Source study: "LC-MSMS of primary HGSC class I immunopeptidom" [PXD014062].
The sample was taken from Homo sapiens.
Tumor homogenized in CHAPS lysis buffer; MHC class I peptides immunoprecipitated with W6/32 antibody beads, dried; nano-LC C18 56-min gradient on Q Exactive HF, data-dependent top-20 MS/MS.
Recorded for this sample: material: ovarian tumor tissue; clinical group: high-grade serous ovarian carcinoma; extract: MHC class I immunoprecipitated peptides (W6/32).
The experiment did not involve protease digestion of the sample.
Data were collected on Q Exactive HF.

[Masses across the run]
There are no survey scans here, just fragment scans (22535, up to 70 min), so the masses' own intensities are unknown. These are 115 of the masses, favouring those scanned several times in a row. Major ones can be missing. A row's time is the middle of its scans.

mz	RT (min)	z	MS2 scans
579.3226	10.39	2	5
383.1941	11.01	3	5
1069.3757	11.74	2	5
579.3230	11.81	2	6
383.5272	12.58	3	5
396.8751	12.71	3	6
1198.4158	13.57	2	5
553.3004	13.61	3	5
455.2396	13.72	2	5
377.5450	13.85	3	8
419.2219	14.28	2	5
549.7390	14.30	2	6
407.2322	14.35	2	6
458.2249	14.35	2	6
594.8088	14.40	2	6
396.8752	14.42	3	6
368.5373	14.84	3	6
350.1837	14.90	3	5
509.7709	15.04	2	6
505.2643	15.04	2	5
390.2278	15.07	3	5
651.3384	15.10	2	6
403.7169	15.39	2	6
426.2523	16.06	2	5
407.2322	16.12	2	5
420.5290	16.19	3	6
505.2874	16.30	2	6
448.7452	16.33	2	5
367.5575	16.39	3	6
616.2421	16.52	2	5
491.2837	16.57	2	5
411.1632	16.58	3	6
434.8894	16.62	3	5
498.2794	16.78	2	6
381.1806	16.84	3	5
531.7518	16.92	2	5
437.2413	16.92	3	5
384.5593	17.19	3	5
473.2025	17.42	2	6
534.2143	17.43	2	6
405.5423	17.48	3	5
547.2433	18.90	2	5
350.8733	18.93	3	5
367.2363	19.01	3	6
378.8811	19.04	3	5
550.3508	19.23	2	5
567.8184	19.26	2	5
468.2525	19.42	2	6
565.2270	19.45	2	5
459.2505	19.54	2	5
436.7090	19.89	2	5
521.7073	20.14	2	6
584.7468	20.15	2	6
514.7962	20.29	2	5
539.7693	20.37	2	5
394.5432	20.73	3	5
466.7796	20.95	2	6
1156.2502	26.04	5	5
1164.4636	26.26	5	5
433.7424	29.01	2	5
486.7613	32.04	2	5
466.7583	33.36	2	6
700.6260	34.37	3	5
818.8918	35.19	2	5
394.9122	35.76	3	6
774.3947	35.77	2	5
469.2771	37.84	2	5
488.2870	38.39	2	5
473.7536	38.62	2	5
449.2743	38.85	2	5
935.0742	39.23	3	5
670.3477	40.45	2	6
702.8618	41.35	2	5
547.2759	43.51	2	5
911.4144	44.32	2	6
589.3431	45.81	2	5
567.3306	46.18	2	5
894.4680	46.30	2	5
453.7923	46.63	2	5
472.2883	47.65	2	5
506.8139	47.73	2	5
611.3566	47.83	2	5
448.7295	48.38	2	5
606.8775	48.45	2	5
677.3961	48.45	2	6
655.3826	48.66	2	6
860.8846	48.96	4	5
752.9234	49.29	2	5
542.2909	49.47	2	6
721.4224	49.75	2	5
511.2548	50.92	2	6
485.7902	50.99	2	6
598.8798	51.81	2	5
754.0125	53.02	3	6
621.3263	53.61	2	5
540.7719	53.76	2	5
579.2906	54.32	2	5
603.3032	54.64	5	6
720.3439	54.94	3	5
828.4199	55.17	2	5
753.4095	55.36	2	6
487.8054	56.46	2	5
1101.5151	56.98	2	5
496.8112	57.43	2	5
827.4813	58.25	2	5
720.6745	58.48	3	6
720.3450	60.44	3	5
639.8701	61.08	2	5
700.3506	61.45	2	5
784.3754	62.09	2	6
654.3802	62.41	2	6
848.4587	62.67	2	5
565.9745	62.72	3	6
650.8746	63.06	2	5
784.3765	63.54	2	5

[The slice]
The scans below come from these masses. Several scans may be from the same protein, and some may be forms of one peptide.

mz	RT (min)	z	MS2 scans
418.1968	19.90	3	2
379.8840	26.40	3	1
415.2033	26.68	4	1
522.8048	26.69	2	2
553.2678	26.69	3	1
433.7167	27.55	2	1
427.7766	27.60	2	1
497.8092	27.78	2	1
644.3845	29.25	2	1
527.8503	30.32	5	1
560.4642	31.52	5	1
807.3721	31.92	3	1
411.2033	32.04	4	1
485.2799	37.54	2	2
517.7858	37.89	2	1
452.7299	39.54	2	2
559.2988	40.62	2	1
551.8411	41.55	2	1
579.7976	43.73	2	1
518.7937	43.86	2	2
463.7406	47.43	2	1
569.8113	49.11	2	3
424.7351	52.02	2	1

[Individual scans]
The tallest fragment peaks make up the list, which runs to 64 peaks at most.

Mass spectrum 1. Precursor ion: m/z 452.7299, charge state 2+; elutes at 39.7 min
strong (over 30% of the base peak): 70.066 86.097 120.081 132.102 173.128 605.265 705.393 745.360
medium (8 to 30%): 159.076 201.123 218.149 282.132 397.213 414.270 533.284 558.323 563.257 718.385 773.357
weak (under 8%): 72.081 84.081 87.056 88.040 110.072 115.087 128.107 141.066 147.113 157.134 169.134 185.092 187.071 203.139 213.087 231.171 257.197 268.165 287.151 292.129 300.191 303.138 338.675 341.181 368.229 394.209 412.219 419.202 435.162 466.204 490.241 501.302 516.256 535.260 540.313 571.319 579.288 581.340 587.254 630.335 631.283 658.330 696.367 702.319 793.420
Interpretation: DAFRDPAI
Confidence: 0.99
Protein: Collagen alpha-1(XII) chain (COL12A1, Q99715)
Peak assignments: 70.066 immonium P, 86.097 immonium L/I, 88.040 a1, 120.081 immonium F, 132.102 y1, 159.076 a2, 185.092 DP-28 internal, 187.071 b2, 203.139 y2, 213.087 DP internal, 300.191 y3, 303.138 b5(2+), 419.202 FRD internal, 490.241 b4, 516.256 FRDP internal, 571.319 y5, 587.254 b5-18, 605.265 b5, 702.319 b6, 718.385 y6, 745.360 a7, 773.357 b7

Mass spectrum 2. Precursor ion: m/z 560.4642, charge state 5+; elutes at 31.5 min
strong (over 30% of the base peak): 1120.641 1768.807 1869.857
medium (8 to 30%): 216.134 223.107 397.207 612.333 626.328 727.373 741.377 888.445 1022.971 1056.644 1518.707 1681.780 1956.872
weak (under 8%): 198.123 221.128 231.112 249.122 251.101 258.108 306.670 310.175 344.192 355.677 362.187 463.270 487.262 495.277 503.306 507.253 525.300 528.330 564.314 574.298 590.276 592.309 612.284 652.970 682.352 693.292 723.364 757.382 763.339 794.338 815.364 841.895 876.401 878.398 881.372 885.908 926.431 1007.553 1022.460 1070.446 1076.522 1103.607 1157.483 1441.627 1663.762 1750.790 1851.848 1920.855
Interpretation: YSKQFTSSTSYNRGDSTFESKSYK
Confidence: 0.99
Protein: Fibrinogen alpha chain (FGA, P02671)
Peak assignments: 198.123 SK-18 internal, 216.134 SK internal, 221.128 FT-28 internal, 223.107 a2, 231.112 FT-18 internal, 249.122 FT internal, 251.101 b2, 306.670 y5(2+), 310.175 y2, 344.192 SKQ internal, 362.187 y6-18(2+), 397.207 y3, 507.253 b4, 525.300 y4, 590.276 y15(3+), 612.333 y5, 652.970 y17(3+), 723.364 y6-18, 741.377 y6, 876.401 y15-17(2+), 888.445 y7, 926.431 y16-18(2+), 1022.460 y18(2+), 1076.522 y9, 1518.707 y13, 1663.762 y14-18, 1681.780 y14, 1750.790 y15-18, 1768.807 y15, 1851.848 y16-18, 1869.857 y16, 1956.872 y17

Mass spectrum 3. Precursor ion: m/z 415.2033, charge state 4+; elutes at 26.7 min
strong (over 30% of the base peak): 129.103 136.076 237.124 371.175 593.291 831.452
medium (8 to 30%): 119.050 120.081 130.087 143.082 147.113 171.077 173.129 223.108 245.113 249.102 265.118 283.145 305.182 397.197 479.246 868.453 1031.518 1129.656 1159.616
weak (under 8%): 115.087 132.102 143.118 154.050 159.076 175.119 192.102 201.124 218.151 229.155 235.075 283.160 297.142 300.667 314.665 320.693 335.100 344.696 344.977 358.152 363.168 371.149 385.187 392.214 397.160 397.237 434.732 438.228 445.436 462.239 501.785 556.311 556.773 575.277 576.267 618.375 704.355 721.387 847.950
Interpretation: TYSM[Oxidation]KYFKNSSSAK
Confidence: 0.99
Protein: Versican core protein (VCAN, P13611)
Peak assignments: 120.081 immonium F, 129.103 y1-18, 130.087 y1-17, 136.076 immonium Y, 147.113 y1, 159.076 SA internal, 201.124 y2-17, 218.151 y2, 235.075 SM[Oxidation] internal, 237.124 a2, 265.118 b2, 305.182 y3, 363.168 SM[Oxidation]K internal, 392.214 y4, 434.732 y8(2+), 479.246 y5, 575.277 y6-18, 576.267 y6-17, 593.291 y6, 704.355 y7-17, 721.387 y7, 868.453 y8, 1031.518 y9, 1159.616 y10

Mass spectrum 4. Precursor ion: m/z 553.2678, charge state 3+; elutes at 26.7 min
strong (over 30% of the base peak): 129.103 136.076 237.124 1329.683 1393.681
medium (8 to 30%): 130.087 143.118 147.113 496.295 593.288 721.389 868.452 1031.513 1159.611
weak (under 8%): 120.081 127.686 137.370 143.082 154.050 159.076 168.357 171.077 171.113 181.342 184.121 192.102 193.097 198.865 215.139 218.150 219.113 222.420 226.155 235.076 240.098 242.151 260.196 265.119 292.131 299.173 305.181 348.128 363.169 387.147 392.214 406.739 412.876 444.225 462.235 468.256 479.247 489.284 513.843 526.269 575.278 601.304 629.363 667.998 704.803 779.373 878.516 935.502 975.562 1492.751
Same neutral mass as scan 3, at another charge and at about the same time. Recurring here: that scan's y3, y4, y5, y6, y7, y8, y9 and y10.
Interpretation: TYSM[Oxidation]KYFKNSSSAK
Confidence: 0.99
Protein: Versican core protein (VCAN, P13611)
Peak assignments: 120.081 immonium F, 129.103 y1-18, 130.087 y1-17, 136.076 immonium Y, 147.113 y1, 159.076 SA internal, 218.150 y2, 235.076 SM[Oxidation] internal, 237.124 a2, 265.119 b2, 305.181 y3, 363.169 SM[Oxidation]K internal, 392.214 y4, 479.247 y5, 575.278 y6-18, 593.288 y6, 721.389 y7, 868.452 y8, 1031.513 y9, 1159.611 y10, 1329.683 y12-64, 1393.681 y12, 1492.751 y13-64

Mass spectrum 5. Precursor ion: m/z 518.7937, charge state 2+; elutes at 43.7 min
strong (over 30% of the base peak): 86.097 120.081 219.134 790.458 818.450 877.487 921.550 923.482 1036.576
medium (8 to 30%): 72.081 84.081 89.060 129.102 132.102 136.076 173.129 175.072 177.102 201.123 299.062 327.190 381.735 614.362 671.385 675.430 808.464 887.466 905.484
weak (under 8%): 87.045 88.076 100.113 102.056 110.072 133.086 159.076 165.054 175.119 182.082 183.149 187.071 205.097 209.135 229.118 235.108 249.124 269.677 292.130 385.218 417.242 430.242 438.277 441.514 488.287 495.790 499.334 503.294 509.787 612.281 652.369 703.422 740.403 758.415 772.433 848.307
Interpretation: DLRTKGFSL
Confidence: 0.99
Protein: Calpain-1 catalytic subunit (CAPN1, P07384)
Peak assignments: 84.081 immonium K-17, 86.097 immonium L/I, 120.081 immonium F, 132.102 y1, 177.102 GF-28 internal, 201.123 a2, 205.097 GF internal, 219.134 y2, 229.118 b2, 235.108 FS internal, 292.130 GFS internal, 327.190 b6-18(2+), 385.218 b3, 499.334 LRTK internal, 509.787 precursor-18(2+), 614.362 b5, 652.369 y6, 671.385 b6, 790.458 y7-18, 808.464 y7, 818.450 b7, 877.487 a8, 887.466 b8-18, 905.484 b8, 921.550 y8, 1036.576 precursor

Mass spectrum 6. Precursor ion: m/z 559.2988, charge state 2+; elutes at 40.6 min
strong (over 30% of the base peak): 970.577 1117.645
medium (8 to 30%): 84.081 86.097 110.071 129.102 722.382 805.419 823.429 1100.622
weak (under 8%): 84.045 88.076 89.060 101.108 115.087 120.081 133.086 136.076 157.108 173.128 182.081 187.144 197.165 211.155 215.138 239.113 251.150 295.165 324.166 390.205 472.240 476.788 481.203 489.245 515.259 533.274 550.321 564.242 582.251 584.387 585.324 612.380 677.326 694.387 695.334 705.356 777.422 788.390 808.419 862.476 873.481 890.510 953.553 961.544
Interpretation: KLDDLHTLY
Confidence: 0.99
Protein: Golgi-associated PDZ and coiled-coil motif-containing protein (GOPC, Q9HD26)
Peak assignments: 84.081 immonium K-17, 86.097 immonium L/I, 101.108 a1, 110.071 immonium H, 136.076 immonium Y, 182.081 y1, 295.165 y2, 472.240 b4, 481.203 DDLH internal, 515.259 y4-18, 533.274 y4, 585.324 b5, 694.387 a6, 705.356 b6-17, 722.382 b6, 805.419 b7-18, 823.429 b7

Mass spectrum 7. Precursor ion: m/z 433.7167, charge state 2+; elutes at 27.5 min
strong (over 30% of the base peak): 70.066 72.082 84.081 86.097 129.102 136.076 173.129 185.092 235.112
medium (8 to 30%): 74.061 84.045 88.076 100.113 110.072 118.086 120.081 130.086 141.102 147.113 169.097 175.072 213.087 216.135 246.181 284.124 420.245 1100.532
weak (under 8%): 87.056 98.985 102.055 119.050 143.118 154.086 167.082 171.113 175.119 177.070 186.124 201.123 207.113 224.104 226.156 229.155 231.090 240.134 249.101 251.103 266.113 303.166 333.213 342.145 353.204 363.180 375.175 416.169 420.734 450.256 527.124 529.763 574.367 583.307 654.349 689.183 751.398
Interpretation: DPAYSSKV
Confidence: 0.99
Protein: Cell cycle and apoptosis regulator protein 2 (CCAR2, Q8N163)
Peak assignments: 70.066 immonium P, 72.082 immonium V, 84.081 immonium K-17, 118.086 y1, 136.076 immonium Y, 185.092 a2, 213.087 b2, 229.155 y2-17, 246.181 y2, 266.113 b3-18, 284.124 b3, 303.166 SSK internal, 333.213 y3, 375.175 b7(2+), 420.245 y4, 583.307 y5, 654.349 y6, 751.398 y7

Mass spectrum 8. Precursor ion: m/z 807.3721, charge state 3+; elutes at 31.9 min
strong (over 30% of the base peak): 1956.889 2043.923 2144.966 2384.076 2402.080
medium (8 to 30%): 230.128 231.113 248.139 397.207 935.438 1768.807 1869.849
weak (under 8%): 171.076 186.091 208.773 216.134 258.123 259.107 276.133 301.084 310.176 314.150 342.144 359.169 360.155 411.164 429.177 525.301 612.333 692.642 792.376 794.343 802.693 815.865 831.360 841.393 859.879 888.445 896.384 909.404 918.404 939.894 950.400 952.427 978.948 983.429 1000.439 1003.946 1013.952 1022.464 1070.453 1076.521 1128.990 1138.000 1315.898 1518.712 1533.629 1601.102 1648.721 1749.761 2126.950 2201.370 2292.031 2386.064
Relative to scan 2, the neutral mass is about 378.19 Da lighter. The peaks in common include scan 2's y5, y7, y9, y13, y15, y16, y17 and y18(2+).
Interpretation: QFTSSTSYNRGDSTFESKSYK
Confidence: 0.99
Protein: Fibrinogen alpha chain (FGA, P02671)
Peak assignments: 216.134 SK internal, 248.139 a2, 258.123 b2-18, 259.107 b2-17, 276.133 b2, 310.176 y2, 359.169 b3-18, 360.155 b3-17, 397.207 y3, 525.301 y4, 612.333 y5, 831.360 b15-18(2+), 841.393 y14(2+), 888.445 y7, 935.438 y16(2+), 939.894 b17-17(2+), 978.948 y17(2+), 1003.946 b18-17(2+), 1013.952 y18-17(2+), 1022.464 y18(2+), 1076.521 y9, 1128.990 b20-17(2+), 1138.000 y20-17(2+), 1518.712 y13, 1768.807 y15, 1869.849 y16, 1956.889 y17, 2043.923 y18, 2126.950 y19-18, 2144.966 y19, 2292.031 y20

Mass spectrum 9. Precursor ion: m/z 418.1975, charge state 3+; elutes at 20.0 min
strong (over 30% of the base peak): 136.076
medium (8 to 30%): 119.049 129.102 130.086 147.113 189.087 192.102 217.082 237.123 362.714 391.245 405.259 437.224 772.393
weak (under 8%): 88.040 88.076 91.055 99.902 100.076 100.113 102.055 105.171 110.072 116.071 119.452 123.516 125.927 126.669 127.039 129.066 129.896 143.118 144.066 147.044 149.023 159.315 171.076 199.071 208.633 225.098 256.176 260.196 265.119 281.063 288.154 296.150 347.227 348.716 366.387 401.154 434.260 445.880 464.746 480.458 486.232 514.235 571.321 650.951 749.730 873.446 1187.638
Interpretation: YTDTSNHSSLK
Confidence: 0.99
Protein: ARF GTPase-activating protein GIT2 (GIT2, Q14161)
Peak assignments: 88.040 immonium D, 110.072 immonium H, 129.102 y1-18, 130.086 y1-17, 136.076 immonium Y, 147.113 y1, 171.076 TS-18 internal, 189.087 TS internal, 199.071 TD-18 internal, 217.082 TD internal, 225.098 HS internal, 237.123 a2, 260.196 y2, 265.119 b2, 288.154 SSL internal, 347.227 y3, 434.260 y4, 437.224 y8(2+), 486.232 y9-17(2+), 571.321 y5, 772.393 y7, 873.446 y8

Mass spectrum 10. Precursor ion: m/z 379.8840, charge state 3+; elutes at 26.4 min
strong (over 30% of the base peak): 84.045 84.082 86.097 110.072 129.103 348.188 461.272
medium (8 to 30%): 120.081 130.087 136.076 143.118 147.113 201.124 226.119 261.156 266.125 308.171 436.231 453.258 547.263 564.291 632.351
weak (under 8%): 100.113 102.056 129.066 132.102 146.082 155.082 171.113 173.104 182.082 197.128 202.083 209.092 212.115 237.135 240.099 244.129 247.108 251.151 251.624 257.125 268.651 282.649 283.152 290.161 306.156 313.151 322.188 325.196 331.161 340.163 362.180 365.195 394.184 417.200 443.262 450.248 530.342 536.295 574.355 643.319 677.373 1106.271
Interpretation: AVHQQILSNK
Confidence: 0.99
Protein: Nucleoside diphosphate kinase 6 (NME6, O75414)
Peak assignments: 84.045 immonium Q-17, 84.082 immonium K-17, 86.097 immonium L/I, 110.072 immonium H, 129.103 y1-18, 130.087 y1-17, 143.118 a2, 147.113 y1, 171.113 b2, 201.124 LS internal, 202.083 SN internal, 237.135 VH internal, 244.129 y2-17, 257.125 QQ internal, 261.156 y2, 266.125 HQ internal, 282.649 b5(2+), 290.161 b3-18, 308.171 b3, 331.161 y3-17, 348.188 y3, 365.195 VHQ internal, 394.184 HQQ internal, 436.231 b4, 443.262 y4-18, 461.272 y4, 536.295 a5, 547.263 b5-17, 564.291 b5, 574.355 y5, 677.373 b6

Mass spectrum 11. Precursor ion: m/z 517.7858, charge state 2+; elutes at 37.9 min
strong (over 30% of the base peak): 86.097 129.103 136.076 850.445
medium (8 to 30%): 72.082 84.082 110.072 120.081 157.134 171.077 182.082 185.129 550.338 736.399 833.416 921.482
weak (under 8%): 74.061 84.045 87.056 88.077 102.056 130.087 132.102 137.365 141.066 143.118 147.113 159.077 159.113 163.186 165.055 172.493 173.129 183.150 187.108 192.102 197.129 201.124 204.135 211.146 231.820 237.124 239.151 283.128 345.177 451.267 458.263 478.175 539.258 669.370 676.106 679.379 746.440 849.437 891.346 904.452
Interpretation: LANGEVRIY
Confidence: 0.99
Protein: BBSome complex member BBS1 (BBS1, Q8NFJ9)
Peak assignments: 72.082 immonium V, 84.045 immonium E-18, 86.097 immonium L/I, 87.056 immonium N, 102.056 immonium E, 136.076 immonium Y, 157.134 a2, 182.082 y1, 185.129 b2, 451.267 y3, 550.338 y4, 679.379 y5, 736.399 y6, 833.416 y7-17, 850.445 y7, 904.452 y8-17, 921.482 y8

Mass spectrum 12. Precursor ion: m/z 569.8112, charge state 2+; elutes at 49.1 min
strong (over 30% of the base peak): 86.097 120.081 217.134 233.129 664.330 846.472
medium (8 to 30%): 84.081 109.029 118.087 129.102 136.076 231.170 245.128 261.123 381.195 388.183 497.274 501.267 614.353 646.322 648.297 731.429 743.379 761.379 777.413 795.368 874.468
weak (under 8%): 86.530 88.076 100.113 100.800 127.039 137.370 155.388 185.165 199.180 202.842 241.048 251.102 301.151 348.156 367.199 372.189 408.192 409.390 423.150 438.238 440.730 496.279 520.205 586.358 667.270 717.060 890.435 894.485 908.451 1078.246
Interpretation: FPYSGDKILV
Confidence: 0.99
Protein: Versican core protein (VCAN, P13611)
Peak assignments: 84.081 immonium K-17, 86.097 immonium L/I, 118.087 y1, 120.081 immonium F, 136.076 immonium Y, 217.134 a2, 231.170 y2, 233.129 PY-28 internal, 245.128 b2, 251.102 YS internal, 261.123 PY internal, 301.151 GDK internal, 348.156 PYS internal, 388.183 SGDK internal, 408.192 b3, 423.150 YSGD internal, 496.279 y9(2+), 520.205 PYSGD internal, 648.297 PYSGDK internal, 667.270 b6, 731.429 y7, 795.368 b7, 890.435 b8-18, 894.485 y8, 908.451 b8

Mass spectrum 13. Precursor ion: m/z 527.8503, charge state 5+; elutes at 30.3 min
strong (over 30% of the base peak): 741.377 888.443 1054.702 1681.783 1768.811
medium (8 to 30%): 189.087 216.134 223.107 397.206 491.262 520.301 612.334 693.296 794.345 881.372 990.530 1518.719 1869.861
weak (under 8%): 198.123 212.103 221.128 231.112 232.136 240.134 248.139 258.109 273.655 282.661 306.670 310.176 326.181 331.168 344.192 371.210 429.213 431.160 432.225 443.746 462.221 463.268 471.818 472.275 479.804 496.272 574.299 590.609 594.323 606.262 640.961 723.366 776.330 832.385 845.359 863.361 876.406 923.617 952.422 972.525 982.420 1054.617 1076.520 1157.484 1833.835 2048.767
Compared with scan 2, the neutral mass is about 163.07 Da lighter. The peaks in common include scan 2's y5(2+), y6, y7, y9, y13, y14, y15 and y16. Moved by the same mass: that scan's b4 to 344.192 (b3 here).
Interpretation: SKQFTSSTSYNRGDSTFESKSYK
Confidence: 0.99
Protein: Fibrinogen alpha chain (FGA, P02671)
Peak assignments: 189.087 TS internal, 198.123 b2-18, 216.134 b2, 306.670 y5(2+), 310.176 y2, 326.181 b3-18, 331.168 b6-18(2+), 344.192 b3, 397.206 y3, 463.268 a4, 491.262 b4, 574.299 b5-18, 594.323 y5-18, 612.334 y5, 723.366 y6-18, 741.377 y6, 832.385 y14-18(2+), 888.443 y7, 1076.520 y9, 1518.719 y13, 1681.783 y14, 1768.811 y15, 1869.861 y16

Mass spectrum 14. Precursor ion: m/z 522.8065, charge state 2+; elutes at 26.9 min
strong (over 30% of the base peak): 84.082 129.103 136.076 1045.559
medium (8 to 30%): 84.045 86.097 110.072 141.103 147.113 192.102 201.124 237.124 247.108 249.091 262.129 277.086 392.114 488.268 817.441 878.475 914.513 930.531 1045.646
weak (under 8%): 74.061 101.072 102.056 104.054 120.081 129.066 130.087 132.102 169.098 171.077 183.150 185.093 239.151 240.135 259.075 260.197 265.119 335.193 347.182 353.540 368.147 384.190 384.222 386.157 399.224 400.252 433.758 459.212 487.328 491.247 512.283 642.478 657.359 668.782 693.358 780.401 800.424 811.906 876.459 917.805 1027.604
Interpretation: KVNSEVQLK
Confidence: 0.75
Protein: Zinc finger protein 385A (ZNF385A, Q96PM9), if the peptide is right
Peak assignments: 84.045 immonium E-18, 84.082 immonium K-17, 86.097 immonium L/I, 101.072 immonium Q, 102.056 immonium E, 129.103 y1-18, 130.087 y1-17, 147.113 y1, 260.197 y2, 487.328 y4, 657.359 b6, 817.441 y7

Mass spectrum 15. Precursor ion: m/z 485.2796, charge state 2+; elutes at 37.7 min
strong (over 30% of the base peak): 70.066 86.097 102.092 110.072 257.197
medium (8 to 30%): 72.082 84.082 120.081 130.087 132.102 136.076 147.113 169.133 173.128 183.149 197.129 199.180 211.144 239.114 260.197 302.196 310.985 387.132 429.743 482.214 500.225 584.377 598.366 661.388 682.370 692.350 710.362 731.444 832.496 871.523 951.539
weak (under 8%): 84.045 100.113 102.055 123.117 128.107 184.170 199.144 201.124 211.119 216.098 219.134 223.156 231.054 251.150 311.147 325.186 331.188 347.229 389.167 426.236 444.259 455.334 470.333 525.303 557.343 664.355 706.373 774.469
Interpretation: HTFGGPLLK
Confidence: 0.99
Protein: Zinc finger protein 385A (ZNF385A, Q96PM9)
Peak assignments: 70.066 immonium P, 84.082 immonium K-17, 86.097 immonium L/I, 110.072 immonium H, 120.081 immonium F, 130.087 y1-17, 147.113 y1, 183.149 PL-28 internal, 211.119 a2, 211.144 PL internal, 239.114 b2, 260.197 y2, 325.186 GGPL internal, 470.333 y4, 482.214 b5-18, 500.225 b5, 584.377 y6, 682.370 a7, 692.350 b7-18, 710.362 b7, 731.444 y7, 832.496 y8

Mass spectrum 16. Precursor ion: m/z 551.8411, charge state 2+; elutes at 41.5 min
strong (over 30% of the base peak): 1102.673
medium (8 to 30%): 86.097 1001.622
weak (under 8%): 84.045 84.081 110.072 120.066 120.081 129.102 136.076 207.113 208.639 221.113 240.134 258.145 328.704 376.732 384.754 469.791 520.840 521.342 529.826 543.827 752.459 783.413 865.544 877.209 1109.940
Interpretation: no reliable match

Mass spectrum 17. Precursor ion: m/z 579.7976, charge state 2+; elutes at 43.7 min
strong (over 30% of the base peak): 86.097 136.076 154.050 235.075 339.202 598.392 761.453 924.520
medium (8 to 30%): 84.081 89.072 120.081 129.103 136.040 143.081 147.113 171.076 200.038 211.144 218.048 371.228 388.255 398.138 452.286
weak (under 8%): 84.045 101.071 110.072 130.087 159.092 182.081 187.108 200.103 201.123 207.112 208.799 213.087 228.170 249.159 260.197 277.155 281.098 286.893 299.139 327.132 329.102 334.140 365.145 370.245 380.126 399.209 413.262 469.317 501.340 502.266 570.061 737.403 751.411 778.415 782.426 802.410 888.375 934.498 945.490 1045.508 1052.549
Interpretation: SM[Oxidation]YYPLQLK
Confidence: 0.99
Protein: Glucoside xylosyltransferase 2 (GXYLT2, A0PJZ3)
Peak assignments: 84.045 immonium Q-17, 84.081 immonium K-17, 86.097 immonium L/I, 101.071 immonium Q, 129.103 y1-18, 130.087 y1-17, 136.076 immonium Y, 147.113 y1, 171.076 b2-64, 211.144 PL internal, 235.075 b2, 260.197 y2, 299.139 YY-28 internal, 327.132 YY internal, 334.140 b3-64, 339.202 PLQ internal, 370.245 y3-18, 371.228 y3-17, 380.126 b3-18, 388.255 y3, 398.138 b3, 452.286 PLQL internal, 501.340 y4, 502.266 YPLQ internal, 598.392 y5, 761.453 y6, 924.520 y7

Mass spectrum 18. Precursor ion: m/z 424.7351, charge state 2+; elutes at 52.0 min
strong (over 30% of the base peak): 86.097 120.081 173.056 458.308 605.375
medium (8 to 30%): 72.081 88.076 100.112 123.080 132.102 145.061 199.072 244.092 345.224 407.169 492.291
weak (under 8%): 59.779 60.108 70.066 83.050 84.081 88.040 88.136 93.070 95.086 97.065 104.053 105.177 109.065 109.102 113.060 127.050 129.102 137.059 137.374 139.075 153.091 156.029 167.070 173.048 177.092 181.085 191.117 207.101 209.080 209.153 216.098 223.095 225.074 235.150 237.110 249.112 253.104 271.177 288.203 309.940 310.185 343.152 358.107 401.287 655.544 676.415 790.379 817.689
Interpretation: DGAFGIRI
Confidence: 0.99
Protein: Xaa-Pro aminopeptidase 1 (XPNPEP1, Q9NQW7)
Peak assignments: 86.097 immonium L/I, 88.040 a1, 120.081 immonium F, 132.102 y1, 145.061 a2, 173.056 b2, 216.098 a3, 244.092 b3, 271.177 y2-17, 288.203 y2, 401.287 y3, 458.308 y4, 605.375 y5, 676.415 y6

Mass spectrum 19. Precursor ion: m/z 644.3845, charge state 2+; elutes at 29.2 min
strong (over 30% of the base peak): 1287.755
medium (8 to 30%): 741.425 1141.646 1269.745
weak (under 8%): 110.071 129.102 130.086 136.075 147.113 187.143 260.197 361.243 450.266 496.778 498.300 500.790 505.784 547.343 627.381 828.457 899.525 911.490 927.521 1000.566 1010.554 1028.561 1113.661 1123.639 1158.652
Interpretation: RVLEKDSVTLK
Confidence: 0.99
Protein: Low affinity immunoglobulin gamma Fc region receptor III-A (FCGR3A, P08637)
Peak assignments: 129.102 y1-18, 130.086 y1-17, 147.113 y1, 260.197 y2, 361.243 y3, 498.300 b4, 505.784 b9-18(2+), 547.343 y5, 741.425 b6, 828.457 b7, 899.525 a8, 927.521 b8, 1010.554 b9-18, 1028.561 b9, 1113.661 y10-18, 1123.639 b10-18, 1141.646 b10, 1287.755 precursor

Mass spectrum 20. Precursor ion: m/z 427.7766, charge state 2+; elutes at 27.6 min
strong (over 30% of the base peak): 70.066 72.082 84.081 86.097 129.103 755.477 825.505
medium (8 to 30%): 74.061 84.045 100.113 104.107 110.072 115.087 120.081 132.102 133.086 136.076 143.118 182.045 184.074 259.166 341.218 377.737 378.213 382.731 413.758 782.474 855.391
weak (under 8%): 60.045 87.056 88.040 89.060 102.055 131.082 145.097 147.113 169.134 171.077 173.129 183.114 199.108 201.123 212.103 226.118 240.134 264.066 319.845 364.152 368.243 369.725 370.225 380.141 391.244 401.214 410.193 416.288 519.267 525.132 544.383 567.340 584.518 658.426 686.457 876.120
Interpretation: VPNKKVGL
Confidence: 0.65
Other possibilities: VPLLGSRL (0.05); VPEKLRL (0.05)
The fragments do not clearly separate these candidates.
Protein: Sterol 26-hydroxylase, mitochondrial (CYP27A1, Q02318), if the peptide is right
Peak assignments, taking the likeliest candidate: 70.066 immonium P, 72.082 immonium V, 84.081 immonium K-17, 86.097 immonium L/I, 87.056 immonium N, 132.102 y1, 169.134 a2, 416.288 y4, 544.383 y5, 658.426 y6, 755.477 y7

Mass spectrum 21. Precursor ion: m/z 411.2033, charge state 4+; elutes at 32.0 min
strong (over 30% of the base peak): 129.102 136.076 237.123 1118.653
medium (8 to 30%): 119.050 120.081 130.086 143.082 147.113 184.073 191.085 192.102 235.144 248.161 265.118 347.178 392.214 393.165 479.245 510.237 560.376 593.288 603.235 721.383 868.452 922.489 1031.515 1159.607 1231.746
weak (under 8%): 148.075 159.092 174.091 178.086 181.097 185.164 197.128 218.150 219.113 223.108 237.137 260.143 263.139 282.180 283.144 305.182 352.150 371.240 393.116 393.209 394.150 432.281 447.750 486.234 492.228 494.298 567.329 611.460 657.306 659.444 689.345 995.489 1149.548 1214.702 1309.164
Compared with scan 4, this peptide measures about 16.00 Da lighter. Shared peaks include scan 4's y3, y4, y5, y6, y7, y8, y9 and y10.
Interpretation: TYSMKYFKNSSSAK
Confidence: 0.99
Protein: Versican core protein (VCAN, P13611)
Peak assignments: 120.081 immonium F, 129.102 y1-18, 130.086 y1-17, 136.076 immonium Y, 147.113 y1, 218.150 y2, 237.123 a2, 260.143 MK internal, 265.118 b2, 305.182 y3, 352.150 b3, 392.214 y4, 479.245 y5, 510.237 YSMK internal, 567.329 KYFK internal, 593.288 y6, 689.345 y12(2+), 721.383 y7, 868.452 y8, 1031.515 y9, 1159.607 y10

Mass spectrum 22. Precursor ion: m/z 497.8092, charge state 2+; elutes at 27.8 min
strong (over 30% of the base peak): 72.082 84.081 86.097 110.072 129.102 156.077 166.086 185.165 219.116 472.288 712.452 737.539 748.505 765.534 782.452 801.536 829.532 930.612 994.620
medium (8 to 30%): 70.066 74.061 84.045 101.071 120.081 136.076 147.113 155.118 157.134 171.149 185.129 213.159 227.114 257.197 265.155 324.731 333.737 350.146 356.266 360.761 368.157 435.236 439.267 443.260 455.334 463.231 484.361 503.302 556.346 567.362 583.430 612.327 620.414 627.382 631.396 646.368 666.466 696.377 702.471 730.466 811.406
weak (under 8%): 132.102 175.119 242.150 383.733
Interpretation: M[Oxidation]VKKKVVF
Confidence: 0.99
Protein: SUMO-activating enzyme subunit 1 (SAE1, Q9UBE0)
Peak assignments: 72.082 immonium V, 84.081 immonium K-17, 120.081 immonium F, 166.086 y1, 219.116 a2, 265.155 y2, 356.266 VKK internal, 455.334 KKVV internal, 484.361 VKKK internal, 503.302 b4, 620.414 y5, 631.396 b5, 666.466 b6-64, 702.471 a6, 712.452 b6-18, 730.466 b6, 748.505 y6, 765.534 b7-64, 801.536 a7, 829.532 b7

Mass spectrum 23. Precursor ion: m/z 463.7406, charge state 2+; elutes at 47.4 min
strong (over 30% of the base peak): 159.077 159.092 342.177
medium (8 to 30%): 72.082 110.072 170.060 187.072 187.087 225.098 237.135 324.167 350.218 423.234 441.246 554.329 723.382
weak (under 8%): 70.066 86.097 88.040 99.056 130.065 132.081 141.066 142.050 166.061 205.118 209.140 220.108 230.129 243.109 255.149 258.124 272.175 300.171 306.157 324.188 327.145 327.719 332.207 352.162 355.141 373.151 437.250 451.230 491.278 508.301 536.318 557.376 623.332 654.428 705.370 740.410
Interpretation: DAWLVHSV
Confidence: 0.99
Protein: Nuclear factor erythroid 2-related factor 3 (NFE2L3, Q9Y4A8)
Peak assignments: 72.082 immonium V, 86.097 immonium L/I, 88.040 a1, 110.072 immonium H, 159.077 a2, 159.092 immonium W, 187.072 b2, 205.118 y2, 209.140 VH-28 internal, 225.098 HS internal, 230.129 AW-28 internal, 237.135 VH internal, 258.124 AW internal, 272.175 WL-28 internal, 300.171 WL internal, 324.167 y3-18, 342.177 y3, 350.218 LVH internal, 355.141 b3-18, 373.151 b3, 423.234 y4-18, 437.250 LVHS internal, 441.246 y4, 536.318 y5-18, 554.329 y5, 740.410 y6

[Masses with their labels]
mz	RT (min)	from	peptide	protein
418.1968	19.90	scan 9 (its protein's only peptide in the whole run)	YTDTSNHSSLK	GIT2 (rests on one peptide)
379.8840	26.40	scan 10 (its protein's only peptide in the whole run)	AVHQQILSNK	NME6 (rests on one peptide)
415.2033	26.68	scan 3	TYSM[Oxidation]KYFKNSSSAK	VCAN
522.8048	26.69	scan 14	KVNSEVQLK (uncertain)	ZNF385A, if the peptide is right
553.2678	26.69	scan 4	TYSM[Oxidation]KYFKNSSSAK	VCAN
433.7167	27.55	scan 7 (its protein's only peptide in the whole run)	DPAYSSKV	CCAR2 (rests on one peptide)
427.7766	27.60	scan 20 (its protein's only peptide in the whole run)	VPNKKVGL (uncertain)	CYP27A1, if the peptide is right (rests on one peptide)
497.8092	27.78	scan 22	M[Oxidation]VKKKVVF	SAE1
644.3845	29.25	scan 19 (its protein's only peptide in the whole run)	RVLEKDSVTLK	FCGR3A (rests on one peptide)
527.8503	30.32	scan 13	SKQFTSSTSYNRGDSTFESKSYK	FGA
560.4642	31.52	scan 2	YSKQFTSSTSYNRGDSTFESKSYK	FGA
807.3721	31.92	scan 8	QFTSSTSYNRGDSTFESKSYK	FGA
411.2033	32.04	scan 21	TYSMKYFKNSSSAK	VCAN
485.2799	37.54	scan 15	HTFGGPLLK	ZNF385A
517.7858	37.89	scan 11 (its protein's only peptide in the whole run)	LANGEVRIY	BBS1 (rests on one peptide)
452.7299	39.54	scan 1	DAFRDPAI	COL12A1
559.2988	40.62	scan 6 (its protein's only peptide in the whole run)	KLDDLHTLY	GOPC (rests on one peptide)
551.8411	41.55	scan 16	unlabelled	-
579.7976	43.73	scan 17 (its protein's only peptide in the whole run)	SM[Oxidation]YYPLQLK	GXYLT2 (rests on one peptide)
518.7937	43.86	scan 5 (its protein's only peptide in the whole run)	DLRTKGFSL	CAPN1 (rests on one peptide)
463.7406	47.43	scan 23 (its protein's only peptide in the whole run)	DAWLVHSV	NFE2L3 (rests on one peptide)
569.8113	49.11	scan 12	FPYSGDKILV	VCAN
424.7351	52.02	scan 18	DGAFGIRI	XPNPEP1

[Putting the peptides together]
- Scans 2, 8 and 13: 3 peptides of Fibrinogen alpha chain (FGA, P02671). These scans cover residues 579-602 of its 866 residues.
- Scans 3, 4, 12 and 21: 2 peptides of Versican core protein (VCAN, P13611). These scans cover residues 656-665 and 3361-3374 of its 3396 residues.